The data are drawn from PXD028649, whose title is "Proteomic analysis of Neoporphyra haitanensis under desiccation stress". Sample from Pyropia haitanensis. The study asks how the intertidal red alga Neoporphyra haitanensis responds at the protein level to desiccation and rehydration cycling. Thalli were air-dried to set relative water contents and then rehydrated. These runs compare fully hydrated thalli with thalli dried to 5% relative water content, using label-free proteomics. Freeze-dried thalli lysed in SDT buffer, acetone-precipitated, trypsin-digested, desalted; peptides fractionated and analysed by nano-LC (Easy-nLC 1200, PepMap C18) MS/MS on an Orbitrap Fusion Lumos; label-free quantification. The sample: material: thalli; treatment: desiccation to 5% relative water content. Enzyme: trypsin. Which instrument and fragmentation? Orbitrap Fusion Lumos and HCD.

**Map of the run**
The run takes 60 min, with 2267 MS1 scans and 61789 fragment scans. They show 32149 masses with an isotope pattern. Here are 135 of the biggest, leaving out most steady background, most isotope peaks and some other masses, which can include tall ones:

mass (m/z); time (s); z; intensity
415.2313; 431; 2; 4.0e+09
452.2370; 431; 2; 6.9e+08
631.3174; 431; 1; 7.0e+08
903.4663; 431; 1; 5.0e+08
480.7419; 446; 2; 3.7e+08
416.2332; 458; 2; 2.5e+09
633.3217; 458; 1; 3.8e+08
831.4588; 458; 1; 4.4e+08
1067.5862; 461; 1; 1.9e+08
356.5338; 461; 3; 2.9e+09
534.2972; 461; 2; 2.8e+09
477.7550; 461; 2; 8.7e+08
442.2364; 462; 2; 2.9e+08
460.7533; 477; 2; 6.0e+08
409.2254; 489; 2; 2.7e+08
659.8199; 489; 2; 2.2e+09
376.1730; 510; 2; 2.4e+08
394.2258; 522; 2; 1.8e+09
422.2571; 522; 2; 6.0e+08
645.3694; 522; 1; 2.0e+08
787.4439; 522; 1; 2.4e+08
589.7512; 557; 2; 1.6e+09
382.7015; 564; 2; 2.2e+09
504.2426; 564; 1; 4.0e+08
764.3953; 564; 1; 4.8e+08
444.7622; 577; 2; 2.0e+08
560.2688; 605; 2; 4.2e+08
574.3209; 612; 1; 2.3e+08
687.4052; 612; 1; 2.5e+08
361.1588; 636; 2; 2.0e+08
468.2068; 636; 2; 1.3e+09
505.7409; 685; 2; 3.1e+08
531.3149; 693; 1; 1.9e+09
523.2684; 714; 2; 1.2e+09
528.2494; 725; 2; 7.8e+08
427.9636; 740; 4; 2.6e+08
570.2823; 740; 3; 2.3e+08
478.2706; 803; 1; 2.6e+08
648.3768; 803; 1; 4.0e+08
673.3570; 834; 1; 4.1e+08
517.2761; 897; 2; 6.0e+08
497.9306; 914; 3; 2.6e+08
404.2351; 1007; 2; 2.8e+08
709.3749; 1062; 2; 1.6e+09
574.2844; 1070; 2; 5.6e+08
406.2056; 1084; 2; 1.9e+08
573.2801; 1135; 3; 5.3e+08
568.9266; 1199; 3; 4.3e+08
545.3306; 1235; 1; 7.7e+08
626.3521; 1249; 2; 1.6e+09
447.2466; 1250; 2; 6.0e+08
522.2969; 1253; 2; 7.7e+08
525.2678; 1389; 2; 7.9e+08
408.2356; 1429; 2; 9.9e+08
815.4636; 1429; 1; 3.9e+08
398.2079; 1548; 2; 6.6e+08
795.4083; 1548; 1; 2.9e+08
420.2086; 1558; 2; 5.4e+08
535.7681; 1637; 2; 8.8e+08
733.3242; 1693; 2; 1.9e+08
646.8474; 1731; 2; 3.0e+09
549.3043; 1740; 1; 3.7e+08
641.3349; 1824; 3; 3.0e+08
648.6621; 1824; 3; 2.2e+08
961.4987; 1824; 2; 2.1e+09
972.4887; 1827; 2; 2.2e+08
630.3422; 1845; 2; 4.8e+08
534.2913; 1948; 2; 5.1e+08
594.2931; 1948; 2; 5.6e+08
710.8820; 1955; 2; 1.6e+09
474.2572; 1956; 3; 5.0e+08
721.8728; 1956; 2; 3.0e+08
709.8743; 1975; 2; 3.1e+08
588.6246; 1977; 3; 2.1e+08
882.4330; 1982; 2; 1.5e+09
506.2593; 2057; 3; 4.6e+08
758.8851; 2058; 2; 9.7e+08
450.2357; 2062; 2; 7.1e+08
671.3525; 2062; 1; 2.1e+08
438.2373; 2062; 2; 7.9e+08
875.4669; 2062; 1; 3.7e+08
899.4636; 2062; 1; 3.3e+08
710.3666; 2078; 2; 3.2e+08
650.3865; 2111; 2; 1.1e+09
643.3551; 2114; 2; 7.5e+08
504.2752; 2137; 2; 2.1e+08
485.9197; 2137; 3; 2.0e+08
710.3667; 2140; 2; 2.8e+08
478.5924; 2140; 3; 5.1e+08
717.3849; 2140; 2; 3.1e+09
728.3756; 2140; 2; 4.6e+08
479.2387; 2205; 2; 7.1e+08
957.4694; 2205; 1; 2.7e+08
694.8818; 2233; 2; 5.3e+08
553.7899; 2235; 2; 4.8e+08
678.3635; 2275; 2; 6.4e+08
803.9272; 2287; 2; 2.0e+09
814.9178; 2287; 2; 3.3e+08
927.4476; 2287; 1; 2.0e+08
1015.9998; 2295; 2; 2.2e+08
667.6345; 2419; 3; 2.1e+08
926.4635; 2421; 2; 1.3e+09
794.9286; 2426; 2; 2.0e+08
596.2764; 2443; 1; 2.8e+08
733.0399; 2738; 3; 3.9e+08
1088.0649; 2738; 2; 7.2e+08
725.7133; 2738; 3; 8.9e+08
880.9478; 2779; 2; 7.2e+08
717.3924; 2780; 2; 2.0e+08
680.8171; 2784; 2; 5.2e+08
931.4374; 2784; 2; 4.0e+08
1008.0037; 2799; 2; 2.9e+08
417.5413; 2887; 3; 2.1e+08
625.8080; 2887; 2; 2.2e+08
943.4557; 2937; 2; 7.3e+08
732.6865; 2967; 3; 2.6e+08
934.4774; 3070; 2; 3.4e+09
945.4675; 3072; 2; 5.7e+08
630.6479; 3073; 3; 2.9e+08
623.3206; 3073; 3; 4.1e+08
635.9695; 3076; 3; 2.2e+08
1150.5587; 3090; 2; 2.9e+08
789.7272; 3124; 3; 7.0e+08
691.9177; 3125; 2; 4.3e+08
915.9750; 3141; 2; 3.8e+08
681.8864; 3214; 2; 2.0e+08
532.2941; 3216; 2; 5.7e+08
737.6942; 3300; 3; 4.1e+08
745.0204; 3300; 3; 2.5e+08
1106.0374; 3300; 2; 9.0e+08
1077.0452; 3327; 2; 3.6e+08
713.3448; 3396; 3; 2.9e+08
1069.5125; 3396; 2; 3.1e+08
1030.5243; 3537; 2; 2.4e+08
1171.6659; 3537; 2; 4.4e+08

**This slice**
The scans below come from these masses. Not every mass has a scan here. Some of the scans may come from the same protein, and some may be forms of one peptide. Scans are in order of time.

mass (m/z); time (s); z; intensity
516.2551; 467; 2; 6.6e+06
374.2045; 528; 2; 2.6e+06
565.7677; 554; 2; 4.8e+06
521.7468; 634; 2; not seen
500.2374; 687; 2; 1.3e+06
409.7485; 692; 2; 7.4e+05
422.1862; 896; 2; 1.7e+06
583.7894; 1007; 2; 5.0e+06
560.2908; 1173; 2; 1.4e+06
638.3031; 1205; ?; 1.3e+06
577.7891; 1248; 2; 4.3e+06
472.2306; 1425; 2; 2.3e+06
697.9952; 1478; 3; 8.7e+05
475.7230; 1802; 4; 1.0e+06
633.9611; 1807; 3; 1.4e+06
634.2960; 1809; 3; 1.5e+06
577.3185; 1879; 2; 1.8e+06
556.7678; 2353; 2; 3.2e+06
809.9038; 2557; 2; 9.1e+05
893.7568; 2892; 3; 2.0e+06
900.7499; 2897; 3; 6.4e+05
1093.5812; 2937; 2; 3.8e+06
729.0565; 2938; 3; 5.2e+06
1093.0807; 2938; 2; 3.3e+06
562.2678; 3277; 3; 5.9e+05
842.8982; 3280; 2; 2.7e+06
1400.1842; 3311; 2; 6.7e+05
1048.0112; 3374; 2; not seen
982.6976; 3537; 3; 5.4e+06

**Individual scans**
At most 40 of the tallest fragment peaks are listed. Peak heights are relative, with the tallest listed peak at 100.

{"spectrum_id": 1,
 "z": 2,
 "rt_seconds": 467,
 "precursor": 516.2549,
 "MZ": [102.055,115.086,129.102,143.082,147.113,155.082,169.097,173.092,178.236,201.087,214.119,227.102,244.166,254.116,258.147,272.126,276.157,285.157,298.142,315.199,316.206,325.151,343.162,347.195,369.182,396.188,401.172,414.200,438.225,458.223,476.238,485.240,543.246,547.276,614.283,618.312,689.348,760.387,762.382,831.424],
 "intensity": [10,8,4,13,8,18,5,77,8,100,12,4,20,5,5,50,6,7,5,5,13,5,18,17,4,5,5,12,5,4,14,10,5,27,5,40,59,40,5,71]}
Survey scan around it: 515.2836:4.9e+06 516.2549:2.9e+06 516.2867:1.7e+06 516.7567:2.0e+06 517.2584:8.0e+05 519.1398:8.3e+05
Fragment matches: {"y1": 147.11, "y2": 276.16, "y3": 347.20, "y4": 476.24, "y5": 547.28, "y6": 618.31, "y7": 689.35, "y8": 760.39, "y9": 831.42, "b2": 201.09, "b3": 272.13, "b4": 343.16, "b5": 414.20, "b6": 485.24, "y1-H2O": 129.10, "y2-H2O": 258.15, "y4-H2O": 458.22, "b3-H2O": 254.12, "b4-H2O": 325.15, "b5-H2O": 396.19, "a2": 173.09, "internal AA-CO": 115.09, "internal AA": 143.08, "internal AAA": 214.12, "internal AAAA": 285.16, "internal AEAE": 401.17, "immonium E": 102.06}
Proposed peptide: AEAAAAAEAEK 99%
Protein: Glutathione reductase (GR, M1RGU0, Pyropia haitanensis)

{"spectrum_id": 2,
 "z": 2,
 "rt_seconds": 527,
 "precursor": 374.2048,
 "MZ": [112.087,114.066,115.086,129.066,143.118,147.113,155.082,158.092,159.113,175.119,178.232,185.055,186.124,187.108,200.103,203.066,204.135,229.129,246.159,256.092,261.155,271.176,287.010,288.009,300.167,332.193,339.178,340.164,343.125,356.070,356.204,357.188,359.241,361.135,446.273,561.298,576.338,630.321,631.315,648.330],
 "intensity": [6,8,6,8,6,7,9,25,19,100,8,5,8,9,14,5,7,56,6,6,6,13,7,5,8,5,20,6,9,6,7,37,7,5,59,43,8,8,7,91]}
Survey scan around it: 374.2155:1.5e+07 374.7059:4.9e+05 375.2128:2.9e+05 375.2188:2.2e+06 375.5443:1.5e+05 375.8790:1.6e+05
Fragment matches: {"y1": 175.12, "y3": 359.24, "y4": 446.27, "y5": 561.30, "y6": 648.33, "b2": 187.11, "y1-NH3": 158.09, "y2-NH3": 271.18, "y6-H2O": 630.32, "a2": 159.11, "internal SD-H2O": 185.06, "internal SD": 203.07, "internal SDSA": 361.14, "immonium R-NH3": 112.09}
Proposed peptide: VSDSALR 90%
Protein: Uncharacterized protein (I4F81_002438, A0ACC3BPD0, Pyropia yezoensis)

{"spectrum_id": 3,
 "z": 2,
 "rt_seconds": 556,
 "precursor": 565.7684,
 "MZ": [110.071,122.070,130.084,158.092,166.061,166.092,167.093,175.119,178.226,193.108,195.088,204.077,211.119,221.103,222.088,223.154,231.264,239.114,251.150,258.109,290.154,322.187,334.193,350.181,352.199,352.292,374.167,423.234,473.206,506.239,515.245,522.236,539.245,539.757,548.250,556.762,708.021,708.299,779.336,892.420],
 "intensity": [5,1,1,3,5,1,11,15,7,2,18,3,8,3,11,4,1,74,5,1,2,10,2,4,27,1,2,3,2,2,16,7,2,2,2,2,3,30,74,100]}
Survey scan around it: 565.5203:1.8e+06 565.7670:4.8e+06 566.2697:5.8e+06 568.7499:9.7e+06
Fragment matches: {"y1": 175.12, "y4": 522.24, "y6": 708.30, "y7": 779.34, "y8": 892.42, "y9 2+": 515.25, "b2": 239.11, "b3": 352.20, "b4": 423.23, "y1-NH3": 158.09, "y3-NH3": 374.17, "y9-H2O 2+": 506.24, "b2-H2O": 221.10, "a2": 211.12, "parent-H2O 2+": 556.76, "internal HL-CO": 223.15, "internal HL": 251.15, "internal AGE": 258.11, "internal HLA": 322.19, "immonium H": 110.07}
Proposed peptide: THLAGEMTDR 99%
Protein: Glutathione reductase (GR, M1RGU0, Pyropia haitanensis)

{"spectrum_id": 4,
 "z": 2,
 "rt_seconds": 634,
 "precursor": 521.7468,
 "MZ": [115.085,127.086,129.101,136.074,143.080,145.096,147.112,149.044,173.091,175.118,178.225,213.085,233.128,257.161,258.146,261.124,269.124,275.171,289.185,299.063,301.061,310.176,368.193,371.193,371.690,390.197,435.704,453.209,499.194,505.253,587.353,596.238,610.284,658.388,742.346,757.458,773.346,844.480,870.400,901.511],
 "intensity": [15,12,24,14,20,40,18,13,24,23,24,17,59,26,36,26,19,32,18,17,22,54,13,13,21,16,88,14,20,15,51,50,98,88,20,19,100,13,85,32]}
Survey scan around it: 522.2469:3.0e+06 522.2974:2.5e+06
Fragment matches: {"y1": 147.11, "y2": 275.17, "y3": 390.20, "y5": 610.28, "y6": 773.35, "y7": 870.40, "y7 2+": 435.70, "b2": 173.09, "y1-H2O": 129.10, "y2-H2O": 257.16, "y2-NH3": 258.15, "a2": 145.10, "internal PY-CO": 233.13, "internal PY": 261.12, "internal PYGYD": 596.24, "immonium Y": 136.07}
Proposed peptide: ATPYGYDQK 99%
Protein: Uncharacterized protein (I4F81_002438, A0ACC3BPD0, Pyropia yezoensis)

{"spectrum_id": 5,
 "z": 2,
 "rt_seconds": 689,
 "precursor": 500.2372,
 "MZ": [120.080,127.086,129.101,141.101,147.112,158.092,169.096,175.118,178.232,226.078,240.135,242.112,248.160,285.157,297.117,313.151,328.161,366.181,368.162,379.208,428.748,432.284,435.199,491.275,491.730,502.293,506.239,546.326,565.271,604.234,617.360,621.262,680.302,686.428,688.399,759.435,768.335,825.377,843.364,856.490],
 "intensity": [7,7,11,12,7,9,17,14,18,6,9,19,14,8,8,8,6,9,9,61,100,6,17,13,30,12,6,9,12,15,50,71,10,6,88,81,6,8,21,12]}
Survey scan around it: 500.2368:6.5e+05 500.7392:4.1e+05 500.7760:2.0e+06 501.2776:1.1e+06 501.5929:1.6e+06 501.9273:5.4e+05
Fragment matches: {"y1": 175.12, "y3": 379.21, "y5": 565.27, "y6": 680.30, "y7": 843.36, "b3": 435.20, "b4": 506.24, "b5": 621.26, "b6": 768.34, "y1-NH3": 158.09, "b5-NH3": 604.23, "parent-NH3 2+": 491.73, "immonium F": 120.08}
Proposed peptide: RYDADFGR 99%
Protein: Uncharacterized protein (I4F81_002438, A0ACC3BPD0, Pyropia yezoensis)

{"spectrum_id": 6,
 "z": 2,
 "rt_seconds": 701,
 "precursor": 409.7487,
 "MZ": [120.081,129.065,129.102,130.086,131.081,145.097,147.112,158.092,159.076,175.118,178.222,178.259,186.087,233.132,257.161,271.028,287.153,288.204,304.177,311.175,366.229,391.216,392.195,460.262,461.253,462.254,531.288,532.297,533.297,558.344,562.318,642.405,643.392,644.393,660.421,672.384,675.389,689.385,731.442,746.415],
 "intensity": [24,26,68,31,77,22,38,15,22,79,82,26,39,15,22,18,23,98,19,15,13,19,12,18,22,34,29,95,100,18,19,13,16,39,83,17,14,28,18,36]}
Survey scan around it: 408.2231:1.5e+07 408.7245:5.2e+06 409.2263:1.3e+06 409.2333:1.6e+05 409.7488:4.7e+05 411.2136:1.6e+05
Fragment matches: {"y1": 147.11, "y5": 660.42, "y6": 731.44, "y6 2+": 366.23, "b2": 159.08, "b4": 462.25, "b6": 672.38, "y1-H2O": 129.10, "y1-NH3": 130.09, "y5-NH3": 643.39, "a2": 131.08, "immonium F": 120.08}
Proposed peptide: SAFRPLK 45%
Protein: Glutathione reductase (GR, M1RGU0, Pyropia haitanensis), if the peptide is right

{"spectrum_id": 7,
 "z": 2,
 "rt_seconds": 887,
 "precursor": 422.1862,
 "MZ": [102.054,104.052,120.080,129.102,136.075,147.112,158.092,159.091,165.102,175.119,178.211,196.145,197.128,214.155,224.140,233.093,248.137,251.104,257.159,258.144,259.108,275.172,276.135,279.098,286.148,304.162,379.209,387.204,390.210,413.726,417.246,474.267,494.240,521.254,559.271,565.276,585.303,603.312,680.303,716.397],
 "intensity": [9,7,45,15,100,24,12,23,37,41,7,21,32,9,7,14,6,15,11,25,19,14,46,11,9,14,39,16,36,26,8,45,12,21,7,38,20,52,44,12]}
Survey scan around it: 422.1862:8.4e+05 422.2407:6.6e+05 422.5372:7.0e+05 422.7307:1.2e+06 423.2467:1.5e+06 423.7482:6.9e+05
Compared with scan 5, the neutral mass is about 156.10 Da lighter. Recurring here: scan 5's y1, y3, y5 and y6. Moved by the same mass: that scan's b3 to 279.10 (b2 here).
Fragment matches: {"y1": 175.12, "y3": 379.21, "y4": 494.24, "y5": 565.28, "y6": 680.30, "b2": 279.10, "y1-NH3": 158.09, "a2": 251.10, "immonium F": 120.08, "immonium Y": 136.08}
Proposed peptide: YDADFGR 99%
Protein: Uncharacterized protein (I4F81_002438, A0ACC3BPD0, Pyropia yezoensis)

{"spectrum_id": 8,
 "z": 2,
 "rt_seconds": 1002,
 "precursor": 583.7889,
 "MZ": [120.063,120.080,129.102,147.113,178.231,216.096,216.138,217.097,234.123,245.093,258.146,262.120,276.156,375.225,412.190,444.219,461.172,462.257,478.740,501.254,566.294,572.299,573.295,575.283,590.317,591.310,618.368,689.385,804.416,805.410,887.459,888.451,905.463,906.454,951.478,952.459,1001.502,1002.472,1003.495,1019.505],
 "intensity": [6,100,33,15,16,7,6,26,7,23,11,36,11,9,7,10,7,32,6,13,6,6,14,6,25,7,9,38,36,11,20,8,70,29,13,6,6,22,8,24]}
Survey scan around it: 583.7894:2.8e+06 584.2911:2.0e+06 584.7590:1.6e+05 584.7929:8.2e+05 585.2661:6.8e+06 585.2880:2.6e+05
Fragment matches: {"y1": 147.11, "y2": 276.16, "y3": 375.23, "y4": 462.26, "y5": 590.32, "y6": 689.39, "y7": 804.42, "y8": 905.46, "y9": 1019.51, "b2": 262.12, "y1-H2O": 129.10, "y2-H2O": 258.15, "y5-NH3": 573.30, "y9-H2O": 1001.50, "y9-H2O 2+": 501.25, "b2-NH3": 245.09, "b4-NH3": 461.17, "a2": 234.12, "parent-NH3 2+": 575.28, "immonium F": 120.08}
Proposed peptide: FNTDVQSVEK 99%
Protein: Glutathione reductase (GR, M1RGU0, Pyropia haitanensis)

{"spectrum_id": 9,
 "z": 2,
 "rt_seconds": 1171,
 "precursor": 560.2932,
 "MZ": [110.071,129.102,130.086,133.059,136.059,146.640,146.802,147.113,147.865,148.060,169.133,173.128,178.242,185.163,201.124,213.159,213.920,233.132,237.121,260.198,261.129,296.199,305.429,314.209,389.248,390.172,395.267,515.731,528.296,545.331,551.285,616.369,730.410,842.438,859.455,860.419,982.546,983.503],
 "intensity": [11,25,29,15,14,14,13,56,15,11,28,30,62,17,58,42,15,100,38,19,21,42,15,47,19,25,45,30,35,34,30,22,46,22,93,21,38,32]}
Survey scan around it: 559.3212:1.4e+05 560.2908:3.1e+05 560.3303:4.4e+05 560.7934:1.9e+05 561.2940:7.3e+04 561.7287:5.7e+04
Fragment matches: {"y1": 147.11, "y2": 260.20, "y5": 545.33, "y6": 616.37, "y7": 730.41, "y8": 859.46, "b2": 261.13, "b3": 390.17, "y1-H2O": 129.10, "y1-NH3": 130.09, "a2": 233.13, "parent-CH4SO 2+": 528.30, "parent-H2O 2+": 551.29}
Proposed peptide: M[Oxidation]LENAGVELK 99%
Protein: Glutathione reductase (GR, M1RGU0, Pyropia haitanensis)

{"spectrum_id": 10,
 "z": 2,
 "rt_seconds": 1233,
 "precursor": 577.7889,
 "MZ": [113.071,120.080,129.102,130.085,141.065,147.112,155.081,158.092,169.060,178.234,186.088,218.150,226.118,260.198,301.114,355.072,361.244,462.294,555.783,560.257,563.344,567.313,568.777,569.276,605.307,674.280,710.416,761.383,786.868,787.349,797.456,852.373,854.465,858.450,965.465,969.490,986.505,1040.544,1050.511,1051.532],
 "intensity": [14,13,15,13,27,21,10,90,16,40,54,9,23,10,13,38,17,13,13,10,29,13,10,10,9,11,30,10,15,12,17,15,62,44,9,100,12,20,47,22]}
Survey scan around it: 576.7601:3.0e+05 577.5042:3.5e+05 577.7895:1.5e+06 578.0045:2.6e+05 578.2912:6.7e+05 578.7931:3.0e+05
Fragment matches: {"y1": 147.11, "y2": 260.20, "y3": 361.24, "y4": 462.29, "y5": 563.34, "y6": 710.42, "y7": 797.46, "y8": 854.47, "y9": 969.49, "y10": 1040.54, "b2": 186.09, "b3": 301.11, "y1-H2O": 129.10, "y1-NH3": 130.09, "b2-NH3": 169.06, "a2": 158.09, "parent-H2O 2+": 568.78, "parent-NH3 2+": 569.28, "immonium F": 120.08}
Proposed peptide: NADGSFTTTLK 99%
Protein: Glutathione reductase (GR, M1RGU0, Pyropia haitanensis)

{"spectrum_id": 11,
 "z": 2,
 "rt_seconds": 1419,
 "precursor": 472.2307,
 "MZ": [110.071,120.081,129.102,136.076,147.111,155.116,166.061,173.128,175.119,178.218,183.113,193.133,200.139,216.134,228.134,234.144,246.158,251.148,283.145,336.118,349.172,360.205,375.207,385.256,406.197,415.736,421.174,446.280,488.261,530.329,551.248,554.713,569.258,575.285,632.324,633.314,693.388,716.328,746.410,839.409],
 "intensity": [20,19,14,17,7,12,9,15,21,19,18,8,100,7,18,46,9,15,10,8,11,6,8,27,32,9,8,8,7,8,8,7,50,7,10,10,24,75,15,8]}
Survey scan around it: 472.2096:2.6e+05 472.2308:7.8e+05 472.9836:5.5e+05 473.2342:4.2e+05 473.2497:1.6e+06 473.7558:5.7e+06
Fragment matches: {"y1": 147.11, "y2": 234.14, "y3": 349.17, "y4": 406.20, "y5": 569.26, "y6": 716.33, "b2": 228.13, "b3": 375.21, "y1-H2O": 129.10, "y2-H2O": 216.13, "y5-H2O": 551.25, "a2": 200.14, "internal YGD": 336.12, "immonium F": 120.08, "immonium Y": 136.08}
Proposed peptide: NLFYGDSK 99%
Protein: Uncharacterized protein (I4F81_002438, A0ACC3BPD0, Pyropia yezoensis)

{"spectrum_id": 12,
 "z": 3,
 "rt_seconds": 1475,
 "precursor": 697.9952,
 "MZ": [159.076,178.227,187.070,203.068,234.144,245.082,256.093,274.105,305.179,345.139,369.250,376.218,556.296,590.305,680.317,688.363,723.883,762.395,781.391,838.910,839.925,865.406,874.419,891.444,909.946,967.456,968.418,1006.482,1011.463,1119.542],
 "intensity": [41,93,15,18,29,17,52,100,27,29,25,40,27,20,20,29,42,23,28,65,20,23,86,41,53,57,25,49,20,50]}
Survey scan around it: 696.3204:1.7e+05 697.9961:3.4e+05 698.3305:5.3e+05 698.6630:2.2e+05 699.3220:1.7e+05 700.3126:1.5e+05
Fragment matches: {"y15 2+": 838.91, "y16 2+": 874.42, "y17 2+": 909.95, "y18 2+": 967.46, "b2": 159.08, "b3": 274.11, "b4": 345.14, "y16-H2O 2+": 865.41, "b3-H2O": 256.09, "internal AD": 187.07}
Proposed peptide: SADAAFYTVAEVGAEARDAR with a sodium ion in place of a proton (+21.982 Da) (unlocalised) 40%
Protein: Uncharacterized protein (I4F81_006841, A0ACC3C285, Pyropia yezoensis), if the peptide is right

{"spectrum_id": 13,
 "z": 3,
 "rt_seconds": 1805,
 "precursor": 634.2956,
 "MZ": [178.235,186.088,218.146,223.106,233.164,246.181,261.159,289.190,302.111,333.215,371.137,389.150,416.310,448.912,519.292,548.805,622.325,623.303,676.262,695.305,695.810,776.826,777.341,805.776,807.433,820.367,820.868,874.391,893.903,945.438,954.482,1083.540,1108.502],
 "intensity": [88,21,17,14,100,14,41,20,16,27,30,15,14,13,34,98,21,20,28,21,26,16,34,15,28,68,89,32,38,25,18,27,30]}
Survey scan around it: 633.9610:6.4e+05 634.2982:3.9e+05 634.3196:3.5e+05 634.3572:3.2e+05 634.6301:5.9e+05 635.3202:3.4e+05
Fragment matches: {"y3": 289.19, "y6": 622.33, "y8": 874.39, "y9": 945.44, "y10": 1108.50, "y13 2+": 695.31, "y15 2+": 820.37, "y16 2+": 893.90, "b2": 261.16, "a2": 233.16, "y13 2+ iso1": 695.81, "y15 2+ iso1": 820.87}
Proposed peptide: LFSYGSHYAHDFADAAK at M+1 99%
Protein: Glutathione reductase (GR, M1RGU0, Pyropia haitanensis)

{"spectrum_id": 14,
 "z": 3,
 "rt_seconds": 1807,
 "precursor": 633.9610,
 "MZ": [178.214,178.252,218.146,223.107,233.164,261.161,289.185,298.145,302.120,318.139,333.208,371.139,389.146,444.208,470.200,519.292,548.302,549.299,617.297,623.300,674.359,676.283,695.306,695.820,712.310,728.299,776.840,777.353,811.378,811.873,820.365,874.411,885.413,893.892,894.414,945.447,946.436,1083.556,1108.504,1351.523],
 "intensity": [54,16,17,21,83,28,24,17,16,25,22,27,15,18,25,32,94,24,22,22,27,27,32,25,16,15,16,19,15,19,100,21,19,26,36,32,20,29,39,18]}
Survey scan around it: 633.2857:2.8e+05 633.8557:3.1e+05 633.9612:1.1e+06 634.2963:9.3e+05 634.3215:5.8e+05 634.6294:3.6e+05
Fragment matches: {"y2": 218.15, "y3": 289.19, "y8": 874.41, "y9": 945.45, "y10": 1108.50, "y13 2+": 695.31, "y14 2+": 776.84, "y15 2+": 820.37, "y16 2+": 893.89, "b2": 261.16, "a2": 233.16}
Proposed peptide: LFSYGSHYAHDFADAAK 99%
Protein: Glutathione reductase (GR, M1RGU0, Pyropia haitanensis)

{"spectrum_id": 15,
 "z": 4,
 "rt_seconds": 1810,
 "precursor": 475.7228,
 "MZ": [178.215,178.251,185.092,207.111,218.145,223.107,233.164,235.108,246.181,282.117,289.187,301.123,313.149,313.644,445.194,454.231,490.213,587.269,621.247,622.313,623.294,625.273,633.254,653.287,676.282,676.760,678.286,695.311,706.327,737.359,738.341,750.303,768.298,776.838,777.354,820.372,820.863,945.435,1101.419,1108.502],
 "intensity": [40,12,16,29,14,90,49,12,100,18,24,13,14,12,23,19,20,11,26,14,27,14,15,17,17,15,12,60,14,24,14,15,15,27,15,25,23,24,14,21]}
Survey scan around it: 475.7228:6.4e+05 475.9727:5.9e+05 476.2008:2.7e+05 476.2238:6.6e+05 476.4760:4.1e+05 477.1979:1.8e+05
Same neutral mass as scan 14, at another charge and at about the same time. Recurring here: scan 14's y3, y9, y10, y13 2+, y14 2+ and y15 2+.
Fragment matches: {"y3": 289.19, "y6": 622.31, "y7": 737.36, "y9": 945.44, "y10": 1108.50, "y11 2+": 623.29, "y13 2+": 695.31, "y14 2+": 776.84, "y15 2+": 820.37, "a2": 233.16, "internal GSH": 282.12}
Proposed peptide: LFSYGSHYAHDFADAAK 99%
Protein: Glutathione reductase (GR, M1RGU0, Pyropia haitanensis)

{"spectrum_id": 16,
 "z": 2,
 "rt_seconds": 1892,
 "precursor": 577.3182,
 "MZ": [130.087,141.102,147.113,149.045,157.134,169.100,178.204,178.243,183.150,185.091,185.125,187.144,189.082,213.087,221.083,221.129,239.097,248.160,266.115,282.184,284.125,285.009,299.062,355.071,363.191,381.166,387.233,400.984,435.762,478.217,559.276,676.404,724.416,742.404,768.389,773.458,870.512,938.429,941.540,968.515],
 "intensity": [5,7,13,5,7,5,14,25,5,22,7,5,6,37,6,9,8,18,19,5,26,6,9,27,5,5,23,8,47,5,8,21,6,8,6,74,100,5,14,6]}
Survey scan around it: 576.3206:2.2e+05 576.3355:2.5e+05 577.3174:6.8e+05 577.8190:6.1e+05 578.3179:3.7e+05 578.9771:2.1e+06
Fragment matches: {"y1": 147.11, "y6": 676.40, "y7": 773.46, "y7 2+": 387.23, "y8": 870.51, "y8 2+": 435.76, "y9": 941.54, "b2": 213.09, "b3": 284.13, "y1-NH3": 130.09, "b3-H2O": 266.12, "a2": 185.09, "internal PA-CO": 141.10, "internal PA": 169.10}
Proposed peptide: DPAPPPVGYLK 99%
Protein: Uncharacterized protein (I4F81_002438, A0ACC3BPD0, Pyropia yezoensis)

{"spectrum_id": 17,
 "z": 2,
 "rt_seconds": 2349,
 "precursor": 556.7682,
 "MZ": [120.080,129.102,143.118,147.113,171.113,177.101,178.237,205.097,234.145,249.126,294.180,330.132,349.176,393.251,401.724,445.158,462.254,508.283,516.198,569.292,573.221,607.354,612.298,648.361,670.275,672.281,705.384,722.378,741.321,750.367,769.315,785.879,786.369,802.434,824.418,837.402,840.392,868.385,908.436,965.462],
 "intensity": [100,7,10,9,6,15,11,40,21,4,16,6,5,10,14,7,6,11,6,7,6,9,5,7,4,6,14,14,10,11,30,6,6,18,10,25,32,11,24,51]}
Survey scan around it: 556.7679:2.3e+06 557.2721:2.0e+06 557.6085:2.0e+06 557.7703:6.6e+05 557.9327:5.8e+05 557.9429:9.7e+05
Fragment matches: {"y1": 147.11, "y2": 294.18, "y3": 393.25, "y4": 508.28, "y5": 607.35, "y6": 722.38, "y7": 837.40, "y8": 908.44, "y9": 965.46, "b2": 205.10, "y1-H2O": 129.10, "a2": 177.10, "internal DDV": 330.13, "internal DDVD": 445.16, "immonium F": 120.08}
Proposed peptide: FGADDVDVFK 99%
Protein: Glutathione reductase (GR, M1RGU0, Pyropia haitanensis)

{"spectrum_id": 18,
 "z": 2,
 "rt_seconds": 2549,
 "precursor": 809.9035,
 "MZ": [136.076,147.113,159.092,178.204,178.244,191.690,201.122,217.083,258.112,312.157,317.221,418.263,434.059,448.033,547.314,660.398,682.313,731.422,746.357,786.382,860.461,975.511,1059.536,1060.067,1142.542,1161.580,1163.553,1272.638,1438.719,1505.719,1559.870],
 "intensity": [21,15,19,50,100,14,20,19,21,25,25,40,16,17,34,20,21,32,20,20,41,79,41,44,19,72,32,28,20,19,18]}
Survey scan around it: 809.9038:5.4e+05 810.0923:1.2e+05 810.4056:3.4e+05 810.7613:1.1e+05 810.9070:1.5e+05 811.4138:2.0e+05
Fragment matches: {"y1": 147.11, "y3": 317.22, "y4": 418.26, "y5": 547.31, "y6": 660.40, "y7": 731.42, "y8": 860.46, "y9": 975.51, "y10": 1161.58, "y13": 1505.72, "b2": 201.12, "b3-H2O": 312.16, "internal SE": 217.08, "immonium W": 159.09}
Proposed peptide: ISEQWDEAIETGIK 99%
Protein: Uncharacterized protein (I4F81_000029, A0ACC3BHQ9, Pyropia yezoensis)

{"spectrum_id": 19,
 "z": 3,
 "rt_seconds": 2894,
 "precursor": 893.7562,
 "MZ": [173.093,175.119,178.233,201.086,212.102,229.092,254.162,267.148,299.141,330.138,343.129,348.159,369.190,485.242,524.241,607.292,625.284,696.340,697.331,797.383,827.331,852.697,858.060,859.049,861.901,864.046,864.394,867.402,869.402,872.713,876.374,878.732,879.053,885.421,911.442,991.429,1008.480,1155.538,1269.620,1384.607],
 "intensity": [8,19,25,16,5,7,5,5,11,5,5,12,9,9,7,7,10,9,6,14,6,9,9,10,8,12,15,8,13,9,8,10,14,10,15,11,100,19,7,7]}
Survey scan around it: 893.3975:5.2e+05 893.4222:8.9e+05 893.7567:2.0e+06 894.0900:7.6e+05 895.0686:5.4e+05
Fragment matches: {"y1": 175.12, "y4": 524.24, "y5": 625.28, "y6": 696.34, "y7": 797.38, "y9": 1008.48, "y10": 1155.54, "b2": 201.09, "b3": 348.16, "y5-H2O": 607.29, "y9-NH3": 991.43, "a2": 173.09, "internal PN": 212.10, "internal NN": 229.09}
Proposed peptide: AEFFGTSGAITVNNNFPNTATYADR at M+1 85%
Protein: Uncharacterized protein (I4F81_002438, A0ACC3BPD0, Pyropia yezoensis)

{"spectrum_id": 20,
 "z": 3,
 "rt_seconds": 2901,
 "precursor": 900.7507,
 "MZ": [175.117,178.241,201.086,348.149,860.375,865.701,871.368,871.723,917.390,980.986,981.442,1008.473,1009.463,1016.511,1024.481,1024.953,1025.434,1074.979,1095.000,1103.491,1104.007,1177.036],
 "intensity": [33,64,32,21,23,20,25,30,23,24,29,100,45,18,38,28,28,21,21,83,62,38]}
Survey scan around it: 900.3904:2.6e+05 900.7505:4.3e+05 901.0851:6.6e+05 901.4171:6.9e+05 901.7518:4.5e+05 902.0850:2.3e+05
Fragment matches: {"y1": 175.12, "y15 2+": 860.38, "y19 2+": 1024.48, "y20 2+": 1074.98, "y21 2+": 1103.49, "y22 2+": 1177.04, "b2": 201.09, "b3": 348.15, "b10": 981.44, "y21-NH3 2+": 1095.00}
Proposed peptide: AEFFGTSGAITVNNNFPNTATYADR + a sodium ion in place of a proton (+21.982 Da) (site open) 40%
Protein: Uncharacterized protein (I4F81_002438, A0ACC3BPD0, Pyropia yezoensis), if the peptide is right

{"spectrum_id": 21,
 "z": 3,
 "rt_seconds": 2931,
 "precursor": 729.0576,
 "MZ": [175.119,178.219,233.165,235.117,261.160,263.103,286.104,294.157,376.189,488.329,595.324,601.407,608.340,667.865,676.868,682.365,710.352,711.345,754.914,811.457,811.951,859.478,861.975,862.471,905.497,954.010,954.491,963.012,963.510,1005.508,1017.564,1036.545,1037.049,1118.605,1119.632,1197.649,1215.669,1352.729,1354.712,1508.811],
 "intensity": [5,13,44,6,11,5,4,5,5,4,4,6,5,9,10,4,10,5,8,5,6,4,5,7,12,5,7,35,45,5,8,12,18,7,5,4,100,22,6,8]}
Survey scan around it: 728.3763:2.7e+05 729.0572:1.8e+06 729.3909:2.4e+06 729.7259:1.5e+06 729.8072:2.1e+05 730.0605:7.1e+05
Fragment matches: {"y1": 175.12, "y4": 488.33, "y5": 601.41, "y9": 1017.56, "y10": 1118.61, "y11": 1215.67, "y11 2+": 608.34, "y12": 1352.73, "y12 2+": 676.87, "y14": 1508.81, "y14 2+": 754.91, "y15 2+": 811.46, "y16 2+": 861.98, "y17 2+": 905.50, "y18 2+": 963.01, "y19 2+": 1036.55, "b2": 261.16, "b3": 376.19, "y11-H2O": 1197.65, "y12-H2O 2+": 667.87, "y18-H2O 2+": 954.01, "y18-NH3 2+": 954.49, "a2": 233.17, "internal FD": 263.10, "internal GVH": 294.16, "y16 2+ iso1": 862.47, "y18 2+ iso1": 963.51, "y19 2+ iso1": 1037.05}
Proposed peptide: LFDSTIGVHPTSAEELVTLR 99%
Protein: Glutathione reductase (GR, M1RGU0, Pyropia haitanensis)

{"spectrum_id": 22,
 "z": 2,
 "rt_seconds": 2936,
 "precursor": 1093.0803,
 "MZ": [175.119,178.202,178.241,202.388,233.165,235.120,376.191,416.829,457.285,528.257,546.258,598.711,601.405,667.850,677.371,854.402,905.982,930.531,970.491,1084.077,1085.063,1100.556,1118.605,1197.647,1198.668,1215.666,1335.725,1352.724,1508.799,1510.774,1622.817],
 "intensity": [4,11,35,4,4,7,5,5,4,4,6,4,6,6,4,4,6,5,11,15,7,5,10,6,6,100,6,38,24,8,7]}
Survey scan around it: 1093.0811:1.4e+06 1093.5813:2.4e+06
The same neutral mass as scan 21, in a different charge state and at about the same time. Shared peaks include that scan's b3, y1, y5, y10, y11, y12 and y14.
Fragment matches: {"y1": 175.12, "y5": 601.41, "y8": 930.53, "y10": 1118.61, "y11": 1215.67, "y12": 1352.72, "y14": 1508.80, "b3": 376.19, "b9": 970.49, "y11-H2O": 1197.65, "y12-H2O 2+": 667.85, "b5-H2O": 546.26, "a2": 233.17, "parent-H2O 2+": 1084.08, "internal HP": 235.12}
Proposed peptide: LFDSTIGVHPTSAEELVTLR 90%
Protein: Glutathione reductase (GR, M1RGU0, Pyropia haitanensis)

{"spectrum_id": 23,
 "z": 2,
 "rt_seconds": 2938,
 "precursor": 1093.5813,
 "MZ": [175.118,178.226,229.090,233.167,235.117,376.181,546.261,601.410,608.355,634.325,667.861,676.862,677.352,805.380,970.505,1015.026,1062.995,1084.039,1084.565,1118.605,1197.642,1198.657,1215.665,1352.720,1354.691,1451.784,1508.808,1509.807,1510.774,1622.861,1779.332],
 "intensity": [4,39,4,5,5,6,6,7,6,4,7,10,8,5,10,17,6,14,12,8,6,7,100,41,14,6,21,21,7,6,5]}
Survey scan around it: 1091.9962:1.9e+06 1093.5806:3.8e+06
Fragment matches: {"y1": 175.12, "y5": 601.41, "y10": 1118.61, "y11": 1215.67, "y12": 1352.72, "y12 2+": 676.86, "y13": 1451.78, "y14": 1508.81, "b3": 376.18, "b6": 677.35, "b9": 970.51, "y11-H2O": 1197.64, "y12-H2O 2+": 667.86, "b5-H2O": 546.26, "a2": 233.17, "parent-NH3 2+": 1084.57, "internal HP": 235.12, "y14 iso1": 1509.81}
Proposed peptide: LFDSTIGVHPTSAEELVTLR at M+1 90%
Protein: Glutathione reductase (GR, M1RGU0, Pyropia haitanensis)

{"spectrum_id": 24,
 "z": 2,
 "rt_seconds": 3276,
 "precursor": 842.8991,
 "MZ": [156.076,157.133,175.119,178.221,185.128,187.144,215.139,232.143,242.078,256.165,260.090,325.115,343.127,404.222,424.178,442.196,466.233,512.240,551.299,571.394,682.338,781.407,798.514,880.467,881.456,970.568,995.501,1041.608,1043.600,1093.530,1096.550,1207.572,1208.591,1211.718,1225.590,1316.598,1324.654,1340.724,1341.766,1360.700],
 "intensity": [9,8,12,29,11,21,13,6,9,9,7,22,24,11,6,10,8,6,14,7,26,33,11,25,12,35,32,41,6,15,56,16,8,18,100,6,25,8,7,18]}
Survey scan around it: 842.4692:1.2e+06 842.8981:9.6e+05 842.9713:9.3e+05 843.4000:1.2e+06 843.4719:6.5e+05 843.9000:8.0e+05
Fragment matches: {"y1": 175.12, "y2": 232.14, "y4": 404.22, "y5": 551.30, "y6": 682.34, "y7": 781.41, "y8": 880.47, "y9": 995.50, "y10": 1096.55, "y11": 1225.59, "y12": 1324.65, "b3": 260.09, "y11-H2O": 1207.57, "b3-H2O": 242.08, "b4-H2O": 343.13, "b5-H2O": 442.20}
Proposed peptide: DGSTVETDVVMFATGR 99%
Protein: Glutathione reductase (GR, M1RGU0, Pyropia haitanensis)

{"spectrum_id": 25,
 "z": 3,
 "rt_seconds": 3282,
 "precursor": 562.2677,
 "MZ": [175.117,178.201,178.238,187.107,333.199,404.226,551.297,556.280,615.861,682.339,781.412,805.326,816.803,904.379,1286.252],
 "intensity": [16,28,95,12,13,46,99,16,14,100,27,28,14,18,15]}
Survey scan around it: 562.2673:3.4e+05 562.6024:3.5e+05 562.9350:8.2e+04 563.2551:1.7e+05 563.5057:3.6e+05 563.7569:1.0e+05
Same neutral mass as scan 24, at another charge and at about the same time. Recurring here: that scan's y1, y4, y5, y6 and y7.
Fragment matches: {"y1": 175.12, "y4": 404.23, "y5": 551.30, "y6": 682.34, "y7": 781.41, "b8": 805.33, "b9": 904.38}
Proposed peptide: DGSTVETDVVMFATGR 90%
Protein: Glutathione reductase (GR, M1RGU0, Pyropia haitanensis)

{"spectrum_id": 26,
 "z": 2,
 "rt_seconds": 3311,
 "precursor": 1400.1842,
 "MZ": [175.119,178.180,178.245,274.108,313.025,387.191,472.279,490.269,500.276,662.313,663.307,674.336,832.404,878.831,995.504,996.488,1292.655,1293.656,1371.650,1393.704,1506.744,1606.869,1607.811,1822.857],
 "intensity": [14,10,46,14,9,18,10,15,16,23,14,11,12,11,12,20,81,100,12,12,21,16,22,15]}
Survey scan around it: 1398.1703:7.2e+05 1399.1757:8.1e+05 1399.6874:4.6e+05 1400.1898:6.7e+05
Fragment matches: {"y1": 175.12, "y4": 490.27, "y6": 662.31, "y8": 832.40, "y9": 995.50, "y12": 1292.66, "y14": 1506.74, "y15": 1607.81, "y17": 1822.86, "b3": 274.11, "b4": 387.19, "b5": 500.28, "a5": 472.28, "y12 iso1": 1293.66}
Proposed peptide: SGEILVDDFSQTN[Deamidated]VPSIYAVGDVTDR at M+1 50%; alternatively SGEILVDDFSQTNVPSIYAVGDVTDR at M+2 40%
Protein: Glutathione reductase (GR, M1RGU0, Pyropia haitanensis)

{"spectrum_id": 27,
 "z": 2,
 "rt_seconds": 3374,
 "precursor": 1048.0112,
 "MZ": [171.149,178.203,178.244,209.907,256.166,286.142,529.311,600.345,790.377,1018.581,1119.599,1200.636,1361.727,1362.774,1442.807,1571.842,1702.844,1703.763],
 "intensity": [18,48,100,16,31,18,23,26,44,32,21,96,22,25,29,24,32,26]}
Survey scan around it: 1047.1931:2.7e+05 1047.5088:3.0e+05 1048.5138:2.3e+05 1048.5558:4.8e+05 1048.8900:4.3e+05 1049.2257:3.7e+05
Fragment matches: {"y5": 529.31, "y6": 600.35, "y10": 1018.58, "y11": 1119.60, "y13": 1361.73}
Proposed peptide: DMEDEIELTGTFIAPSAVR at M+1 90%
Protein: Uncharacterized protein (I4F81_010720, A0ACC3CDR9, Pyropia yezoensis)

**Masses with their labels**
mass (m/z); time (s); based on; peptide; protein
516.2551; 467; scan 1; AEAAAAAEAEK; Glutathione reductase (M1RGU0)
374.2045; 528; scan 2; VSDSALR; Uncharacterized protein (A0ACC3BPD0)
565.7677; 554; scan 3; THLAGEMTDR; Glutathione reductase (M1RGU0)
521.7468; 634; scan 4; ATPYGYDQK; Uncharacterized protein (A0ACC3BPD0)
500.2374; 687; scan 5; RYDADFGR; Uncharacterized protein (A0ACC3BPD0)
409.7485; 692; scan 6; SAFRPLK (only a guess); Glutathione reductase (M1RGU0), if the peptide is right
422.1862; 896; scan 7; YDADFGR; Uncharacterized protein (A0ACC3BPD0)
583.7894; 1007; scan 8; FNTDVQSVEK; Glutathione reductase (M1RGU0)
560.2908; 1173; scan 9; M[Oxidation]LENAGVELK; Glutathione reductase (M1RGU0)
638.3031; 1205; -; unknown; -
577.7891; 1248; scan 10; NADGSFTTTLK; Glutathione reductase (M1RGU0)
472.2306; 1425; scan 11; NLFYGDSK; Uncharacterized protein (A0ACC3BPD0)
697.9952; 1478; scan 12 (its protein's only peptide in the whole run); SADAAFYTVAEVGAEARDAR and a sodium ion in place of a proton (+21.982 Da), position not fixed by the fragments (only a guess); Uncharacterized protein (A0ACC3C285), if the peptide is right (rests on one peptide)
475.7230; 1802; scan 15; LFSYGSHYAHDFADAAK; Glutathione reductase (M1RGU0)
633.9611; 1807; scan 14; LFSYGSHYAHDFADAAK; Glutathione reductase (M1RGU0)
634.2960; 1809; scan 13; LFSYGSHYAHDFADAAK at M+1; Glutathione reductase (M1RGU0)
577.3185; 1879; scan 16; DPAPPPVGYLK; Uncharacterized protein (A0ACC3BPD0)
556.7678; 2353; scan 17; FGADDVDVFK; Glutathione reductase (M1RGU0)
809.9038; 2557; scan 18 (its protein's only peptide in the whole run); ISEQWDEAIETGIK; Uncharacterized protein (A0ACC3BHQ9) (rests on one peptide)
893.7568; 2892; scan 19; AEFFGTSGAITVNNNFPNTATYADR at M+1; Uncharacterized protein (A0ACC3BPD0)
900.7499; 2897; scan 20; AEFFGTSGAITVNNNFPNTATYADR and a sodium ion in place of a proton (+21.982 Da), position not fixed by the fragments (only a guess); Uncharacterized protein (A0ACC3BPD0), if the peptide is right
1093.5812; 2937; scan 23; LFDSTIGVHPTSAEELVTLR at M+1; Glutathione reductase (M1RGU0)
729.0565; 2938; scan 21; LFDSTIGVHPTSAEELVTLR; Glutathione reductase (M1RGU0)
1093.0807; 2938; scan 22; LFDSTIGVHPTSAEELVTLR; Glutathione reductase (M1RGU0)
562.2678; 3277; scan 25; DGSTVETDVVMFATGR; Glutathione reductase (M1RGU0)
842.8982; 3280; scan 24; DGSTVETDVVMFATGR; Glutathione reductase (M1RGU0)
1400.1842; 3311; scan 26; SGEILVDDFSQTN[Deamidated]VPSIYAVGDVTDR at M+1 (uncertain); Glutathione reductase (M1RGU0)
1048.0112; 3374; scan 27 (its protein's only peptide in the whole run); DMEDEIELTGTFIAPSAVR at M+1; Uncharacterized protein (A0ACC3CDR9) (rests on one peptide)
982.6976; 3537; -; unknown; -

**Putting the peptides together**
- Scans 1, 3, 8, 9, 10, 13, 14, 15, 17, 21, 22, 23, 24, 25 and 26: 10 peptides of Glutathione reductase (GR, M1RGU0, Pyropia haitanensis). These scans cover residues 130-146, 180-189, 290-299, 305-341, 360-385, 440-449, 509-528 and 535-545 of its 548 residues. Scan 6 may belong here too.
- Scans 2, 4, 5, 7, 11, 16 and 19: 7 peptides of Uncharacterized protein (I4F81_002438, A0ACC3BPD0, Pyropia yezoensis). These scans cover residues 28-35, 51-57, 191-198, 220-230 and 297-330 of its 404 residues. Scan 20 may belong here too.